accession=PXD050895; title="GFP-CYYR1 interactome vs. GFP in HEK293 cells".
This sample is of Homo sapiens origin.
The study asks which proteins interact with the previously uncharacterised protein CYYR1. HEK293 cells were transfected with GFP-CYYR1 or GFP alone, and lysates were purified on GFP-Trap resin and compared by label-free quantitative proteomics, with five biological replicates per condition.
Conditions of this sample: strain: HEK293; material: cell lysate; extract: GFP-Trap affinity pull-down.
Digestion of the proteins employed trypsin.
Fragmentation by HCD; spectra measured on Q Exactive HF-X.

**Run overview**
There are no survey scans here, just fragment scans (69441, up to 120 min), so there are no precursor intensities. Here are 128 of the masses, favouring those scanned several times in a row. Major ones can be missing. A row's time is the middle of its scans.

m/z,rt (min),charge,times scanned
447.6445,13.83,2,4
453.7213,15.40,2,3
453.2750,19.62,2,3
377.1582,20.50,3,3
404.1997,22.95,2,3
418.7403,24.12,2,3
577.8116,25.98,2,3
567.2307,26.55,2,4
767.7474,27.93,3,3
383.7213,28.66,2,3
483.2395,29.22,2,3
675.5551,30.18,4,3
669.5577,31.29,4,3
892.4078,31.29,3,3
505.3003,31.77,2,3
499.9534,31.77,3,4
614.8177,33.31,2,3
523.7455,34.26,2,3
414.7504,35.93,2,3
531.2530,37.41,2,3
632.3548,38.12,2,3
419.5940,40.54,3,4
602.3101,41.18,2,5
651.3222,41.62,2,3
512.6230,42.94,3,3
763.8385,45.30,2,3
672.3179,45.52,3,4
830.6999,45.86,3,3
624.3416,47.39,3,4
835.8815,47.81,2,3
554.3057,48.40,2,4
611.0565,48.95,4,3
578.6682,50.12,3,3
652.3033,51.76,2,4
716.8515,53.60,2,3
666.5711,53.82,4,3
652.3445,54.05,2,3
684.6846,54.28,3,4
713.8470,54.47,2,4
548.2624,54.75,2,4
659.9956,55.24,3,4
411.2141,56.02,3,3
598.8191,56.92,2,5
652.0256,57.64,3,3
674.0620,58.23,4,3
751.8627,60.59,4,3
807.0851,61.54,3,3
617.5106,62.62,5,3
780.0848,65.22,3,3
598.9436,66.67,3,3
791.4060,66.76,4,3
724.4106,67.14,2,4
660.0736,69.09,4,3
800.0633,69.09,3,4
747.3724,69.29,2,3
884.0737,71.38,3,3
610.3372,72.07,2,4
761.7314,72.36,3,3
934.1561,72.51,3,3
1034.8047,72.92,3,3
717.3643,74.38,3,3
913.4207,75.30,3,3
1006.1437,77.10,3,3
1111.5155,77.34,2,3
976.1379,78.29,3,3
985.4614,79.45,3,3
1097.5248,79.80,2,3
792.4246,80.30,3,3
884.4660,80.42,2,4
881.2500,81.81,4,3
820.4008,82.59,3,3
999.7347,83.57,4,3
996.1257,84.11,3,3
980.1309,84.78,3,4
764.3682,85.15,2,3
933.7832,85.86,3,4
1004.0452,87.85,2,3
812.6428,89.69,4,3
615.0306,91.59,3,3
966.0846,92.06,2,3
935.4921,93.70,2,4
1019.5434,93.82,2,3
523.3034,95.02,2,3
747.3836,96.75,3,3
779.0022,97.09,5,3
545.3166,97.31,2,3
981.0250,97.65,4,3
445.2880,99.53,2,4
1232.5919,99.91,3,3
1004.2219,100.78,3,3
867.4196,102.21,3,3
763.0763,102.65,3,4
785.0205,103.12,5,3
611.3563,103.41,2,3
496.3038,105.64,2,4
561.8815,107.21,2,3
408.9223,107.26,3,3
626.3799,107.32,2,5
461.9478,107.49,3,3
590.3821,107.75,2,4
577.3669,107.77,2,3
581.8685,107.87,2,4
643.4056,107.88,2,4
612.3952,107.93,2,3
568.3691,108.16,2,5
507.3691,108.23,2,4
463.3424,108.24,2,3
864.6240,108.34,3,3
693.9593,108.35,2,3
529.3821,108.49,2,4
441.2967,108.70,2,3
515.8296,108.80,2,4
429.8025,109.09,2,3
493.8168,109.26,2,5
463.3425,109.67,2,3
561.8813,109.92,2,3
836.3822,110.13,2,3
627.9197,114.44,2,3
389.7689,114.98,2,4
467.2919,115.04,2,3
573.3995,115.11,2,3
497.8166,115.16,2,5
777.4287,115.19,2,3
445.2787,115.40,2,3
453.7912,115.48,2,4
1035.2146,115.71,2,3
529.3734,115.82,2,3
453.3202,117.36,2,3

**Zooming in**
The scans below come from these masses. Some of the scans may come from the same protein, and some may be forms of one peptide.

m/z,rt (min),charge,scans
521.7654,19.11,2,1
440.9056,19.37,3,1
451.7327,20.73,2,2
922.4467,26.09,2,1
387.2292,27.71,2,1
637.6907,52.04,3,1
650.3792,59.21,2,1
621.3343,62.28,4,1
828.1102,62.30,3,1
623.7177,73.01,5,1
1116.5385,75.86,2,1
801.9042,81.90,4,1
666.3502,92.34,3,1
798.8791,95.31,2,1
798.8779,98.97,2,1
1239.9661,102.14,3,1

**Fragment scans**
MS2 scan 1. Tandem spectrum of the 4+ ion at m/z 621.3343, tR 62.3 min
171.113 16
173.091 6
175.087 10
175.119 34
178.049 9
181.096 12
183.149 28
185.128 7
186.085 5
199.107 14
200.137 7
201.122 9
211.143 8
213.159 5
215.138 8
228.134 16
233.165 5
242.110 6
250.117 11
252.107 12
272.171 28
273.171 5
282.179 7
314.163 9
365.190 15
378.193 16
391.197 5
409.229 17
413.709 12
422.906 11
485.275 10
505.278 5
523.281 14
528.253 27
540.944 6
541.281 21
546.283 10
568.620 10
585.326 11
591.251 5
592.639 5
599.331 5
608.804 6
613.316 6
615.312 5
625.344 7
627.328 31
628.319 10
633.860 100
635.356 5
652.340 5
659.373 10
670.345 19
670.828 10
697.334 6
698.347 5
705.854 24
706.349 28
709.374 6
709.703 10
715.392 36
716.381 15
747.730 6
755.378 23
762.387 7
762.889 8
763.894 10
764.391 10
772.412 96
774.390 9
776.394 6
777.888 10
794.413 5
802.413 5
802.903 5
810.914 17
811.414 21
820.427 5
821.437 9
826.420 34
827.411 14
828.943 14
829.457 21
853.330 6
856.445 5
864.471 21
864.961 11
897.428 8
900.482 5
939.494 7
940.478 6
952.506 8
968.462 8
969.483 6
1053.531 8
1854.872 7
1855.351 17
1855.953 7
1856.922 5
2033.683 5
Leading candidate: HNIYVQAINYPTVPRGEELLR
Est. probability: 99%
Source protein: 5-aminolevulinate synthase, non-specific, mitochondrial (ALAS1, P13196)
Explained peaks:
175.119: y1
659.373: y5
716.381: y6
485.275: y8^2
585.326: y10^2
633.860: y11^2
422.906: y11^3
715.392: y12^2
772.412: y13^2
828.943: y14^2
864.471: y15^2
1855.953: y16
252.107: b2
365.190: b3
528.253: b4
627.328: b5
314.163: b5^2
755.378: b6
378.193: b6^2
826.420: b7
413.709: b7^2
939.494: b8
1053.531: b9
608.804: b10^2
952.506: y8-NH3
625.344: y11-NH3^2
763.894: y13-NH3^2
820.427: y14-NH3^2
171.113: internal PT-CO
181.096: internal PT-H2O
185.128: internal AI
199.107: internal PT
200.137: internal NI-CO
201.122: internal TV
228.134: internal NI
391.197: internal NIY
764.391: y13-NH3^2 isotope

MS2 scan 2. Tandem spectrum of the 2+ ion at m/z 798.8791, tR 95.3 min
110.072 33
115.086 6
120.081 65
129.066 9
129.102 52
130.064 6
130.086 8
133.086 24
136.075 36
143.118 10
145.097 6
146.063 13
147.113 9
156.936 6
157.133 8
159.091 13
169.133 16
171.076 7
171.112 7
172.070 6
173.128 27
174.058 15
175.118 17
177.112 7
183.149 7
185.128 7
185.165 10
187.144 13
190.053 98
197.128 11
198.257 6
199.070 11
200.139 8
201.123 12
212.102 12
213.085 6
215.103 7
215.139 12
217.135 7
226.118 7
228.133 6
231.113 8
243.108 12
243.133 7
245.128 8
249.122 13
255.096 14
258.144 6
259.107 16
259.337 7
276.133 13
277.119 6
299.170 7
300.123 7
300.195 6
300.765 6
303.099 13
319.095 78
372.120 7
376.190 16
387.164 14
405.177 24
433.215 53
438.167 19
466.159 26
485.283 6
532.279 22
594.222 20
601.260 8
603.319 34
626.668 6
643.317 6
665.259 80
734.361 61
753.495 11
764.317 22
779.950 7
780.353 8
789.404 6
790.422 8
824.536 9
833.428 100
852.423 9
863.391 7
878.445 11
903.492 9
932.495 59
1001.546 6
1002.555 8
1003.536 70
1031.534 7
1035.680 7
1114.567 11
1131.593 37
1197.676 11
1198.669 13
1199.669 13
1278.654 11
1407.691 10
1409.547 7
Leading candidate: [+42.0106]-M[+15.9949]EFQAVVMAVGGGSR
Est. probability: 99%
Source protein: Translation initiation factor eIF2B subunit gamma (EIF2B3, Q9NR50)
Explained peaks:
175.118: y1
376.190: y4
433.215: y5
532.279: y6
603.319: y7
734.361: y8
833.428: y9
932.495: y10
1003.536: y11
1131.593: y12
1278.654: y13
1407.691: y14
190.053: b1
319.095: b2
466.159: b3
594.222: b4
665.259: b5
764.317: b6
863.391: b7
245.128: y2-NH3
1114.567: y12-NH3
255.096: b2-CH4SO
601.260: b5-CH4SO
438.167: a3
143.118: internal AV-CO
171.112: internal AV
172.070: internal GGG
228.133: internal AVG
249.122: internal EF-CO
259.107: internal EF-H2O
276.133: internal FQ
277.119: internal EF
299.170: internal QAV
387.164: internal EFQ-H2O
405.177: internal EFQ
120.081: imm F

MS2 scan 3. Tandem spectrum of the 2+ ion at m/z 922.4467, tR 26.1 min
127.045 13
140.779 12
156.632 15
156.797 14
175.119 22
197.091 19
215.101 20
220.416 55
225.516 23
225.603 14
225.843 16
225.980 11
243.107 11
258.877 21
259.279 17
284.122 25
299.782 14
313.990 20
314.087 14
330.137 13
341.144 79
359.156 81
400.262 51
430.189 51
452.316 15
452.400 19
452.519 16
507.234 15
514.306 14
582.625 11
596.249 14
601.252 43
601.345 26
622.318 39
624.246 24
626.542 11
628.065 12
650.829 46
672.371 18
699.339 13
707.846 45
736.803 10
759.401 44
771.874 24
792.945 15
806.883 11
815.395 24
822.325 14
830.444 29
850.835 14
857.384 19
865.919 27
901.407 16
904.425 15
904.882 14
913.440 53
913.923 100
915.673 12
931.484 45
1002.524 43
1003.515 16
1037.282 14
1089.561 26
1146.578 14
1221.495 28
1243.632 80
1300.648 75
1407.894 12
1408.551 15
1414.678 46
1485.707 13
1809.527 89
Leading candidate: [+42.0106]-ATSGANGPGSATASASNPRK
Est. probability: 99%
Source protein: CREB-regulated transcription coactivator 2 (CRTC2, Q53ET0)
Explained peaks:
400.262: y3
514.306: y4
601.345: y5
672.371: y6
759.401: y7
830.444: y8
931.484: y9
1002.524: y10
1089.561: y11
1146.578: y12
1243.632: y13
622.318: y13^2
1300.648: y14
650.829: y14^2
1414.678: y15
707.846: y15^2
1485.707: y16
771.874: y17^2
815.395: y18^2
865.919: y19^2
215.101: b2
359.156: b4
430.189: b5
601.252: b7
699.339: y15-NH3^2
806.883: y18-NH3^2
197.091: b2-H2O
284.122: b3-H2O
341.144: b4-H2O
913.440: prec-H2O^2
913.923: prec-NH3^2
243.107: internal GAN
330.137: internal SGAN

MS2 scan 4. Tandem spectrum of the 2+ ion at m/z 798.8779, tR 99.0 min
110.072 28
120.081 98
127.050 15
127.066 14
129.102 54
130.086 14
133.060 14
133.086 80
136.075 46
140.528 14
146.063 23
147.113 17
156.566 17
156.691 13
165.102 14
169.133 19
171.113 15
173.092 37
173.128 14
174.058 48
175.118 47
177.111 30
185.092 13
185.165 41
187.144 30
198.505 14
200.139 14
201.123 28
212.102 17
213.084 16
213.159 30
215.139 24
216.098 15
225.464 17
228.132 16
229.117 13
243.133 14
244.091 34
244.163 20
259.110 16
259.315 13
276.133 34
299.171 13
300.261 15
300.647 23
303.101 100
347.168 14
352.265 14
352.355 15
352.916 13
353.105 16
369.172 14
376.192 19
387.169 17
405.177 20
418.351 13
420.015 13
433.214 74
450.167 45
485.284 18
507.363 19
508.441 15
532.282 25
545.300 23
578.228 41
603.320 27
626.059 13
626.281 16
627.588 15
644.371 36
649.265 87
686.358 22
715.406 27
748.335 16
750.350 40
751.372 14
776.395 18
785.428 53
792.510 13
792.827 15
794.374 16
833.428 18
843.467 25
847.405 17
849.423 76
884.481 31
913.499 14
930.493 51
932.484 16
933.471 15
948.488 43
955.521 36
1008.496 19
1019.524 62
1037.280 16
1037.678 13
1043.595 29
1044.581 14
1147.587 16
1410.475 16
The same precursor as scan 2, but 4 min later. A modification may sit on another residue here, which would move the fragments between the two sites. Recurring here: that scan's y1, y4, y5, y6 and y7.
Leading candidate: [+42.0106]-MEFQAVVM[+15.9949]AVGGGSR
Est. probability: 99%
Source protein: Translation initiation factor eIF2B subunit gamma (EIF2B3, Q9NR50)
Explained peaks:
175.118: y1
376.192: y4
433.214: y5
532.282: y6
603.320: y7
750.350: y8
849.423: y9
948.488: y10
1019.524: y11
1147.587: y12
174.058: b1
303.101: b2
450.167: b3
578.228: b4
649.265: b5
748.335: b6
847.405: b7
686.358: y8-CH4SO
785.428: y9-CH4SO
146.063: a1
228.132: internal AVG
299.171: internal QAV
347.168: internal FQA
405.177: internal EFQ
120.081: imm F

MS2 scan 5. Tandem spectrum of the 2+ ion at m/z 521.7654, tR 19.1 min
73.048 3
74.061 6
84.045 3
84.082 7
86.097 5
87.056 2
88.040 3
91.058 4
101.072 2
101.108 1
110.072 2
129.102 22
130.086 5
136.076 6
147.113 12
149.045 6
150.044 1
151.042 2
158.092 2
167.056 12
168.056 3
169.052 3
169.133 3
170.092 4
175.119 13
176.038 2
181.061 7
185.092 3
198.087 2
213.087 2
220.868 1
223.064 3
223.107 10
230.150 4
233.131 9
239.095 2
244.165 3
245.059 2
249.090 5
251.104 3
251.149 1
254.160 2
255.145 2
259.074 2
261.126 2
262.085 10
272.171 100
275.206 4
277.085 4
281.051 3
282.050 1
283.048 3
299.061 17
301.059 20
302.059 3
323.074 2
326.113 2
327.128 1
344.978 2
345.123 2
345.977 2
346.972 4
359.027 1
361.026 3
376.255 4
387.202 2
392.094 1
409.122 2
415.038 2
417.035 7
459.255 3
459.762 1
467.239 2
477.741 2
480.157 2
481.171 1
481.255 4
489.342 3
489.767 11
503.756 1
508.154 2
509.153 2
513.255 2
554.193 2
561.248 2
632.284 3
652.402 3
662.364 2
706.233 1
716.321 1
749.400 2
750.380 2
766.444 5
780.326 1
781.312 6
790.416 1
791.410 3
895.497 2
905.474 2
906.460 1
Leading candidate: not identified
Seems to contain ions of: NM[+15.9949]M[+15.9949]AACDPR (2+), giving y1 175.119, b2 262.085, y2 272.171, y3 387.202, b3 409.122, b4 480.157, y5 561.248, y6 632.284

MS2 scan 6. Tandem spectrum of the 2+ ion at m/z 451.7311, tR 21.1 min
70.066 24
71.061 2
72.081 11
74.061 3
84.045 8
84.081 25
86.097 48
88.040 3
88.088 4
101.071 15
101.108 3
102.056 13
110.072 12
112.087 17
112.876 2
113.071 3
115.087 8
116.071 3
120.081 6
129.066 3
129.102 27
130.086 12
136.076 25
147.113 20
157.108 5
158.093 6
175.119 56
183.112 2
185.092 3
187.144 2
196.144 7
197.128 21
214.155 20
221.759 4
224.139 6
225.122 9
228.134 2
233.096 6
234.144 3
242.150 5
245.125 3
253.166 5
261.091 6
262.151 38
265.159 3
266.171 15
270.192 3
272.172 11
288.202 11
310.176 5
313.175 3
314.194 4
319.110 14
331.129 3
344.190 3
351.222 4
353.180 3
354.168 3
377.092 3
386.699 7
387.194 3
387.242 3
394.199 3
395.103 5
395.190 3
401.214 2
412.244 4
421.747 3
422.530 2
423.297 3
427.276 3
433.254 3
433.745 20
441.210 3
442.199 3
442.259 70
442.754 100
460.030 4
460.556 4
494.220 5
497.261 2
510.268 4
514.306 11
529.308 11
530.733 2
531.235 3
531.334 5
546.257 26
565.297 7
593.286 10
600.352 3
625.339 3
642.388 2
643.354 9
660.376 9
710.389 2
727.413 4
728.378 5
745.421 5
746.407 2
Leading candidate: unknown

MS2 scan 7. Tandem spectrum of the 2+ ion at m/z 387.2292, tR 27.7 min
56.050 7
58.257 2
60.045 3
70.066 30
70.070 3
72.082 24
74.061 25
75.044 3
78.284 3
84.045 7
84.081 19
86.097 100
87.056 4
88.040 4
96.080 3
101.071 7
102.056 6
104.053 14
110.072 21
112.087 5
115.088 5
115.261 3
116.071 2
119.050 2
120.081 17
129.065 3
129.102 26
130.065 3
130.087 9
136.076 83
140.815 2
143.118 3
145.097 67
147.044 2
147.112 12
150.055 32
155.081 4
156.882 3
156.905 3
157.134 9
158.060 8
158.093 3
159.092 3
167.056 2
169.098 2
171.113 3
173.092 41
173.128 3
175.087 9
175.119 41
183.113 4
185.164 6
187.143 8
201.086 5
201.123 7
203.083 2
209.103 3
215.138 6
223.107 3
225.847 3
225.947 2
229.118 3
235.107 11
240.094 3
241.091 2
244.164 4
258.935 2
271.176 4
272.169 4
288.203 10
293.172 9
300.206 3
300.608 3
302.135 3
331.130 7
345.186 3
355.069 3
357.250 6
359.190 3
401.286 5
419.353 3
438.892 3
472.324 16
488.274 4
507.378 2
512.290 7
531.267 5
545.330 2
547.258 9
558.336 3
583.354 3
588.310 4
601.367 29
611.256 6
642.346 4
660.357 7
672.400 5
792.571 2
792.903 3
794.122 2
Leading candidate: TAEAIIR
Est. probability: 98%
Source protein: Centrosomal protein of 170 kDa (CEP170, Q5SW79) (or a close relative)
Explained peaks:
175.119: y1
288.203: y2
401.286: y3
472.324: y4
601.367: y5
672.400: y6
173.092: b2
302.135: b3
158.093: y1-NH3
271.176: y2-NH3
583.354: y5-H2O
155.081: b2-H2O
74.061: a1
145.097: a2
84.045: imm E-H2O
86.097: imm L/I
102.056: imm E
112.087: imm R-NH3

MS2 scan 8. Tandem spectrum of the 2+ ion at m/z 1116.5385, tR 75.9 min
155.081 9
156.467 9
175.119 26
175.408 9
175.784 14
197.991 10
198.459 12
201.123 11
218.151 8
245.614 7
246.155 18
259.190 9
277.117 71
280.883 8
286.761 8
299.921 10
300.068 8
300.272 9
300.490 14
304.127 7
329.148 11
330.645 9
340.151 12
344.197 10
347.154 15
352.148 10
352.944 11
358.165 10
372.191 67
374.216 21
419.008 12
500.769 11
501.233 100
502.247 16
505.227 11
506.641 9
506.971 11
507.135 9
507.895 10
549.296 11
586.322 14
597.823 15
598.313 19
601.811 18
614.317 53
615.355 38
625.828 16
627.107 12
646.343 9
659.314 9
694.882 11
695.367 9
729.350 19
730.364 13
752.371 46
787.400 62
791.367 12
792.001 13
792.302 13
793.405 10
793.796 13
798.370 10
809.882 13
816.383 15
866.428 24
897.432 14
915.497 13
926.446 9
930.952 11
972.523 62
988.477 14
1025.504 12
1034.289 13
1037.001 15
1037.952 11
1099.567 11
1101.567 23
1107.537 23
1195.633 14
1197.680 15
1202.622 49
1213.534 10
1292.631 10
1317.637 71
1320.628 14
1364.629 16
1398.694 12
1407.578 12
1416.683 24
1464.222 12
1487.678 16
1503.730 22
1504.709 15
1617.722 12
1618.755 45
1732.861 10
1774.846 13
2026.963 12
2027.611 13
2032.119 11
Leading candidate: [-17.0265]-QLFEIDSVDTEGKGDIQQAR
Est. probability: 99%
Source protein: BAG family molecular chaperone regulator 5 (BAG5, Q9UL15)
Explained peaks:
175.119: y1
246.155: y2
374.216: y3
615.355: y5
787.400: y7
915.497: y8
972.523: y9
1101.567: y10
1202.622: y11
601.811: y11^2
1317.637: y12
659.314: y12^2
1416.683: y13
1503.730: y14
752.371: y14^2
1618.755: y15
809.882: y15^2
866.428: y16^2
930.952: y17^2
372.191: b3
501.233: b4
614.317: b5
729.350: b6
816.383: b7
1617.722: b15
1398.694: y13-H2O
798.370: b7-H2O
897.432: b8-H2O
344.197: a3
586.322: a5
1107.537: prec-H2O^2
277.117: internal FE
505.227: internal FEID

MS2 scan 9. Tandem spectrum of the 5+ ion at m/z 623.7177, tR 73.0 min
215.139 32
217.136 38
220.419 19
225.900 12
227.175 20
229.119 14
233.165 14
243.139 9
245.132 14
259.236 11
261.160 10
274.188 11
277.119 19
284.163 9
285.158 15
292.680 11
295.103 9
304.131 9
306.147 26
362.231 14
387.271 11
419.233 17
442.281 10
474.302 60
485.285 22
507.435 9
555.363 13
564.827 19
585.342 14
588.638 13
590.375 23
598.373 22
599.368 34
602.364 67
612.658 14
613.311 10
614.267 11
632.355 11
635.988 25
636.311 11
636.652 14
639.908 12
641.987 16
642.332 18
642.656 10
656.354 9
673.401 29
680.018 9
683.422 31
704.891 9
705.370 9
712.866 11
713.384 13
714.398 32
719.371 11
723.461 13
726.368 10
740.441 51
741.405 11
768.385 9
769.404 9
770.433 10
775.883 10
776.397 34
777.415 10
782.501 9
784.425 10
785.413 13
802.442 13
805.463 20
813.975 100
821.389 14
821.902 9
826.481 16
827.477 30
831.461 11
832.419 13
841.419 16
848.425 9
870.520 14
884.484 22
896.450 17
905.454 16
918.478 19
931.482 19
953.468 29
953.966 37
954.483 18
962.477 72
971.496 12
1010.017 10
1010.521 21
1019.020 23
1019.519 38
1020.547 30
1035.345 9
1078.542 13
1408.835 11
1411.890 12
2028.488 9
Leading candidate: ELEQNANHPHRIEIQNIFEEAQSLVR
Est. probability: 99%
Source protein: BAG family molecular chaperone regulator 5 (BAG5, Q9UL15)
Explained peaks:
274.188: y2
387.271: y3
474.302: y4
602.364: y5
673.401: y6
802.442: y7
931.482: y8
1078.542: y9
243.139: b2
614.267: b5
841.419: b14^2
905.454: b15^2
962.477: b16^2
641.987: b16^3
1019.020: b17^2
585.342: y5-NH3
292.680: y5-H2O^2
784.425: y7-H2O
785.413: y7-NH3
775.883: b13-H2O^2
832.419: b14-H2O^2
896.450: b15-H2O^2
953.468: b16-H2O^2
953.966: b16-NH3^2
1010.017: b17-H2O^2
1010.521: b17-NH3^2
215.139: a2
1019.519: b17^2 isotope

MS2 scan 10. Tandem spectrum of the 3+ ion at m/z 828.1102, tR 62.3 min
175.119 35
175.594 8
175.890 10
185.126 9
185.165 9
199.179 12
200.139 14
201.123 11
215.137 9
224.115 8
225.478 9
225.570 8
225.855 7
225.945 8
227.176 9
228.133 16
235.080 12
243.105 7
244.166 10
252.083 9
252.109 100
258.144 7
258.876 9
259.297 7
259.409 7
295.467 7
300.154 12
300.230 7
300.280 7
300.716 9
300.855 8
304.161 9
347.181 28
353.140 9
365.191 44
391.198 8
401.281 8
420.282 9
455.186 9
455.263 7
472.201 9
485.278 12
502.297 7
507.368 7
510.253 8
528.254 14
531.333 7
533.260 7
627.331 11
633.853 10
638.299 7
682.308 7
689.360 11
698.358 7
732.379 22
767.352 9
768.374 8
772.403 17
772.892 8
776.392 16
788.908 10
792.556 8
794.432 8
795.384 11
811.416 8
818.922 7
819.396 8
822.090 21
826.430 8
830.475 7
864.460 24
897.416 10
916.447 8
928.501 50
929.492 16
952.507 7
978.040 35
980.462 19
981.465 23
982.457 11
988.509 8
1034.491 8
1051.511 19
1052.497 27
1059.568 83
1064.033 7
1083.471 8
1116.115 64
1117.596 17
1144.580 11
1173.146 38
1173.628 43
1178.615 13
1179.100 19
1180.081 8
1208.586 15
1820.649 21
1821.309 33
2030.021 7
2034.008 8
Same neutral mass as scan 1, in a different charge state and at about the same time. The peaks in common include that scan's b4, b5, b7, y1, y8^2, y11^2, y13^2 and y15^2.
Leading candidate: HNIYVQAINYPTVPRGEELLR
Est. probability: 99%
Source protein: 5-aminolevulinate synthase, non-specific, mitochondrial (ALAS1, P13196)
Explained peaks:
175.119: y1
401.281: y3
485.278: y8^2
633.853: y11^2
772.403: y13^2
864.460: y15^2
928.501: y16^2
978.040: y17^2
1059.568: y18^2
1116.115: y19^2
1173.146: y20^2
252.109: b2
365.191: b3
528.254: b4
627.331: b5
826.430: b7
952.507: y8-NH3
235.080: b2-NH3
347.181: b3-H2O
510.253: b4-H2O
224.115: a2
185.126: internal AI
199.179: internal LL-CO
200.139: internal NI-CO
201.123: internal TV
227.176: internal LL
228.133: internal NI
391.198: internal NIY

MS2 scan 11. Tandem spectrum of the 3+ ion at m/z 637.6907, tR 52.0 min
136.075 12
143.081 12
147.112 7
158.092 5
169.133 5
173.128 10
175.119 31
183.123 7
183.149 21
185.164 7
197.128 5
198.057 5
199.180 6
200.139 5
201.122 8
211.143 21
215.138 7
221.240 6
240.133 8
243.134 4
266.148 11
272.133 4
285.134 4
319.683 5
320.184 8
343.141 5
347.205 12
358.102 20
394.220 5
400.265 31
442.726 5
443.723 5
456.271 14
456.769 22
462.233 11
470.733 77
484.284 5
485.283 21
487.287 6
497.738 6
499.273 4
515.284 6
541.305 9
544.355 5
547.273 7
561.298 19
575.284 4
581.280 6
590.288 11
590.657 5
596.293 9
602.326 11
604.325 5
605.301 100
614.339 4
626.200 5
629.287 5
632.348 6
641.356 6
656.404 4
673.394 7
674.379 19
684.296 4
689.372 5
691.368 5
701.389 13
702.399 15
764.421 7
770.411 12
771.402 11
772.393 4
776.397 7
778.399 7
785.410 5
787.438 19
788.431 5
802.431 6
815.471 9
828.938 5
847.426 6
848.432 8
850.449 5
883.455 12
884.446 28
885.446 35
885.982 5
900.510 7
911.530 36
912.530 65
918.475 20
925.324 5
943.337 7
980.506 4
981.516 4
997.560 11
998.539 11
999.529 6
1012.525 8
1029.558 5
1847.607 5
Leading candidate: unassigned

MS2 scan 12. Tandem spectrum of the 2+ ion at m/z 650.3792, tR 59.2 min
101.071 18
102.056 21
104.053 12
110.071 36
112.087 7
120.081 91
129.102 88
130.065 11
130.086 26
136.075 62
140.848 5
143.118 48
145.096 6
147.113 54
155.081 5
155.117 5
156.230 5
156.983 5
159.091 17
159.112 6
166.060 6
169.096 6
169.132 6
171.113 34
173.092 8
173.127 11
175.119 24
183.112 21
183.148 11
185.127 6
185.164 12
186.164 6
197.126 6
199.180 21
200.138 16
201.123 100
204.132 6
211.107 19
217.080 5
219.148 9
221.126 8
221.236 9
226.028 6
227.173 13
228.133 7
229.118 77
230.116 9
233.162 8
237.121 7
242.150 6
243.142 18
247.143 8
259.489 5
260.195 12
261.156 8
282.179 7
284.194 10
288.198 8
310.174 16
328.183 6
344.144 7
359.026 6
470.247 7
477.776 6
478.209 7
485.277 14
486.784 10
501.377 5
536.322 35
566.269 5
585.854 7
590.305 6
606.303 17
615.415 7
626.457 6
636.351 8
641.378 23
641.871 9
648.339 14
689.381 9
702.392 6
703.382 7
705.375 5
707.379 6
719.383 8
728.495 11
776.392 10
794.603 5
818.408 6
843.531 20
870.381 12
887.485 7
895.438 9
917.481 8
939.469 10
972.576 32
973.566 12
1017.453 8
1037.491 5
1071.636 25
Leading candidate: EVVEDINKLLK
Est. probability: 99%
Source protein: BAG family molecular chaperone regulator 5 (BAG5, Q9UL15)
Explained peaks:
147.113: y1
260.195: y2
501.377: y4
615.415: y5
728.495: y6
843.531: y7
972.576: y8
486.784: y8^2
1071.636: y9
536.322: y9^2
585.854: y10^2
229.118: b2
328.183: b3
129.102: y1-H2O
130.086: y1-NH3
477.776: y8-H2O^2
211.107: b2-H2O
310.174: b3-H2O
102.056: a1
201.123: a2
641.378: prec-H2O^2
641.871: prec-NH3^2
344.144: internal VED

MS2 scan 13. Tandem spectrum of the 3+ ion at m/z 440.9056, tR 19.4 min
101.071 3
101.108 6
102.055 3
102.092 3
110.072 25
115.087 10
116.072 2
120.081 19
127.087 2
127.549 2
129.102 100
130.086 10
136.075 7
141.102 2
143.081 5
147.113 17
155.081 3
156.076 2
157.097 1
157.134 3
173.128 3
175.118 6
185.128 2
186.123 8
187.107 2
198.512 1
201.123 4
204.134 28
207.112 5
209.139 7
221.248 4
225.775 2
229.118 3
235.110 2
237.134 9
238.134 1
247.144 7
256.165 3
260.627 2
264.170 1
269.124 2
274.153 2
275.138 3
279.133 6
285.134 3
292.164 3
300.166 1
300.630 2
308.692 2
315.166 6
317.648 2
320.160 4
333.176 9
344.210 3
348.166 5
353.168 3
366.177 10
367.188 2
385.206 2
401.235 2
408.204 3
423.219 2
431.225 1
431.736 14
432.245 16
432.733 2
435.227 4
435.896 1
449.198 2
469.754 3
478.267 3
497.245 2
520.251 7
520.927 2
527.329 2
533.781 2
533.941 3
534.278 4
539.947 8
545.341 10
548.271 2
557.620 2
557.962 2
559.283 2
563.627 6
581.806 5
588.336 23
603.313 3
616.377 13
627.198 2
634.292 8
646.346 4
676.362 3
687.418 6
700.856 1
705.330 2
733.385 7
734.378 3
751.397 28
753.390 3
Leading candidate: HVEPGNAAIREK
Est. probability: 99%
Source protein: Hydroxyacylglutathione hydrolase, mitochondrial (HAGH, Q16775)
Explained peaks:
147.113: y1
545.341: y4
616.377: y5
308.692: y5^2
687.418: y6
344.210: y6^2
401.235: y7^2
478.267: y9^2
237.134: b2
366.177: b3
520.251: b5
260.627: b5^2
634.292: b6
317.648: b6^2
705.330: b7
353.168: b7^2
129.102: y1-H2O
130.086: y1-NH3
527.329: y4-H2O
264.170: y4-H2O^2
469.754: y9-NH3^2
533.781: y10-H2O^2
534.278: y10-NH3^2
348.166: b3-H2O
209.139: a2
435.227: prec-NH3^3
256.165: internal AAI
269.124: internal PGN
101.108: imm K
102.055: imm E
110.072: imm H
Likely also present: KYGVVEGK (2+), giving y2 204.134, b2 292.164, y3 333.176, y4 432.245, y6 588.336, b6 676.362, b7 733.385, y7 751.397

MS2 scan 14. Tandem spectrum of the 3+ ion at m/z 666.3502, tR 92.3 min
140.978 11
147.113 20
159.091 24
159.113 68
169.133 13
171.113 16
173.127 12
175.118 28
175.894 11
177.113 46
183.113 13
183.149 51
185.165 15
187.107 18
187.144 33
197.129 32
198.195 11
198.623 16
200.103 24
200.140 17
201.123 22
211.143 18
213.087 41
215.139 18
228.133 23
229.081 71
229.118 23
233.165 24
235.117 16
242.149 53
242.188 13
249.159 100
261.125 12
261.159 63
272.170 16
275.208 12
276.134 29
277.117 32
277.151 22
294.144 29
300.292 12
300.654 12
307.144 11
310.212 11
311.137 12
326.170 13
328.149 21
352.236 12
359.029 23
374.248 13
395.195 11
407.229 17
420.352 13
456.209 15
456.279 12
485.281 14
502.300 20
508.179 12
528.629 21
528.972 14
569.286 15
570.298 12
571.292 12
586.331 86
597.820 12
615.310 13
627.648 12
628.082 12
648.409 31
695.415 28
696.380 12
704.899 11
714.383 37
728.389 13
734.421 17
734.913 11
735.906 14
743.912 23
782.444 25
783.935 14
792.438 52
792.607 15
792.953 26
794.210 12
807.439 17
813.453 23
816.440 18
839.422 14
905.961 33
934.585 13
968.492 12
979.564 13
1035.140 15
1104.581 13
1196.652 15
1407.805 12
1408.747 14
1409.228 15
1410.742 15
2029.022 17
Leading candidate: no reliable match

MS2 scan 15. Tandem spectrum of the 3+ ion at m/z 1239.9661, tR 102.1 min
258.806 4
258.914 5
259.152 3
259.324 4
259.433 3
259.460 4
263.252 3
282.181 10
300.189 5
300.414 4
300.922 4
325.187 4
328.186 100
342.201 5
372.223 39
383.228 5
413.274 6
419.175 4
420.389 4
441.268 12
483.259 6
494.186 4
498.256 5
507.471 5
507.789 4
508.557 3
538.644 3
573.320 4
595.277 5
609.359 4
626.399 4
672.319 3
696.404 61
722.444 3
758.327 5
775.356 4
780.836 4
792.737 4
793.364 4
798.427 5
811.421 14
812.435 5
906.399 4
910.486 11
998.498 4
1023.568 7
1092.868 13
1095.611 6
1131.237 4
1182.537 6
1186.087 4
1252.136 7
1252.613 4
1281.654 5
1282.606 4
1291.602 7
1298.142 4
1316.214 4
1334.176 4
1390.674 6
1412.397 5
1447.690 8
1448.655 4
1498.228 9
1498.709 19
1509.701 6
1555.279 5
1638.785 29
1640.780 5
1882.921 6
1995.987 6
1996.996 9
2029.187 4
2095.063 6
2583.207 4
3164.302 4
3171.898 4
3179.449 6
Leading candidate: VEVLPALTDNYMYLVIDDETKEAAIVDPVQPQK with an M+1 precursor
Est. probability: 45%
Runners-up: VEVLPALTDN[+0.9840]YMYLVIDDETKEAAIVDPVQPQK [30%]
Either deamidation, or the instrument picked a heavier isotope.
Source protein: Hydroxyacylglutathione hydrolase, mitochondrial (HAGH, Q16775), if the peptide is right
Explained peaks, assuming the first:
372.223: y3
696.404: y6
811.421: y7
910.486: y8
1023.568: y9
1882.921: y17
1995.987: y18
998.498: y18^2
2095.063: y19
1186.087: y21^2
1447.690: y25^2
1498.228: y26^2
1638.785: y29^2
328.186: b3
441.268: b4
609.359: b6
722.444: b7
1509.701: b13
483.259: y4-NH3
300.189: a3
413.274: a4
342.201: internal EVL
494.186: internal TDNY
1996.996: y18 isotope

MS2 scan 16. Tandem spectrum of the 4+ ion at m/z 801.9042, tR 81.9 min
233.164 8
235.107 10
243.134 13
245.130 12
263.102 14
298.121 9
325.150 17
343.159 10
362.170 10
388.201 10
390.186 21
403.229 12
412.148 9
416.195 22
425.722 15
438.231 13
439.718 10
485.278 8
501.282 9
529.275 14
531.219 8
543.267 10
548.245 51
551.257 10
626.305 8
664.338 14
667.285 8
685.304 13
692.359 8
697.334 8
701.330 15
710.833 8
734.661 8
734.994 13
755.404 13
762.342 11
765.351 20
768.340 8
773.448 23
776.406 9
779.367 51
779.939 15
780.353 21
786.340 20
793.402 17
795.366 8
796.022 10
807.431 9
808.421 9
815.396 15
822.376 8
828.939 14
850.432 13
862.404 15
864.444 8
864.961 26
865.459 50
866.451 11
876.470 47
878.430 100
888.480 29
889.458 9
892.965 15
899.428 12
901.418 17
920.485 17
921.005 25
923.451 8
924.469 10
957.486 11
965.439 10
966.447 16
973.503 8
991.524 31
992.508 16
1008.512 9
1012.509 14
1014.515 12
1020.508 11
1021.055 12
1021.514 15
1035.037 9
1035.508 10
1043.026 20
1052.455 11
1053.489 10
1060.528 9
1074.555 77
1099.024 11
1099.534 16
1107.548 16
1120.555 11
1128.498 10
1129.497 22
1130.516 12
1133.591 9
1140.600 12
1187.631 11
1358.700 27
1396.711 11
Leading candidate: LGEHNIDVLEGNEQFINAAKIITHPNFNG
Est. probability: 99%
Source protein: Trypsin (P00761, Sus scrofa), a common contaminant
Explained peaks:
548.245: y5
685.304: y6
343.159: y6^2
786.340: y7
899.428: y8
1012.509: y9
1140.600: y10
1396.711: y13
755.404: y14^2
828.939: y15^2
892.965: y16^2
957.486: y17^2
1014.515: y18^2
1043.026: y19^2
1107.548: y20^2
776.406: y21^3
923.451: y25^3
551.257: b5
664.338: b6
779.367: b7
390.186: b7^2
878.430: b8
439.718: b8^2
991.524: b9
1120.555: b10
710.833: b13^2
531.219: y5-NH3
768.340: y7-H2O
1099.024: y20-NH3^2
762.342: b7-NH3
973.503: b9-H2O
850.432: a8
1099.534: y20-NH3^2 isotope

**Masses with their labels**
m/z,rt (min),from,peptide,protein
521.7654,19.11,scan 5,unknown,-
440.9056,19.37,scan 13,HVEPGNAAIREK,HAGH
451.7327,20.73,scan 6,unknown,-
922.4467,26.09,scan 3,[+42.0106]-ATSGANGPGSATASASNPRK,CRTC2
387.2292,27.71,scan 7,TAEAIIR,CEP170 (or a close relative)
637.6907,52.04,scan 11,unknown,-
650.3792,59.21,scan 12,EVVEDINKLLK,BAG5
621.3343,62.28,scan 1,HNIYVQAINYPTVPRGEELLR,ALAS1
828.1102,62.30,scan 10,HNIYVQAINYPTVPRGEELLR,ALAS1
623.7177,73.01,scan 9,ELEQNANHPHRIEIQNIFEEAQSLVR,BAG5
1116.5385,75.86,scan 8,[-17.0265]-QLFEIDSVDTEGKGDIQQAR,BAG5
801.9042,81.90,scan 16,LGEHNIDVLEGNEQFINAAKIITHPNFNG,"Trypsin (P00761) of Sus scrofa, a contaminant"
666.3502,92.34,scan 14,unknown,-
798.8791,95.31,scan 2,[+42.0106]-M[+15.9949]EFQAVVMAVGGGSR,EIF2B3
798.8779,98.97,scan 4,[+42.0106]-MEFQAVVM[+15.9949]AVGGGSR,EIF2B3
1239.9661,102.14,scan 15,VEVLPALTDNYMYLVIDDETKEAAIVDPVQPQK with an M+1 precursor (only a guess),"HAGH, if the peptide is right"

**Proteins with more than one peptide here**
- Scans 8, 9 and 12: 3 peptides of BAG family molecular chaperone regulator 5 (BAG5, Q9UL15). These scans cover residues 49-68, 81-106 and 244-254 of its 447 residues.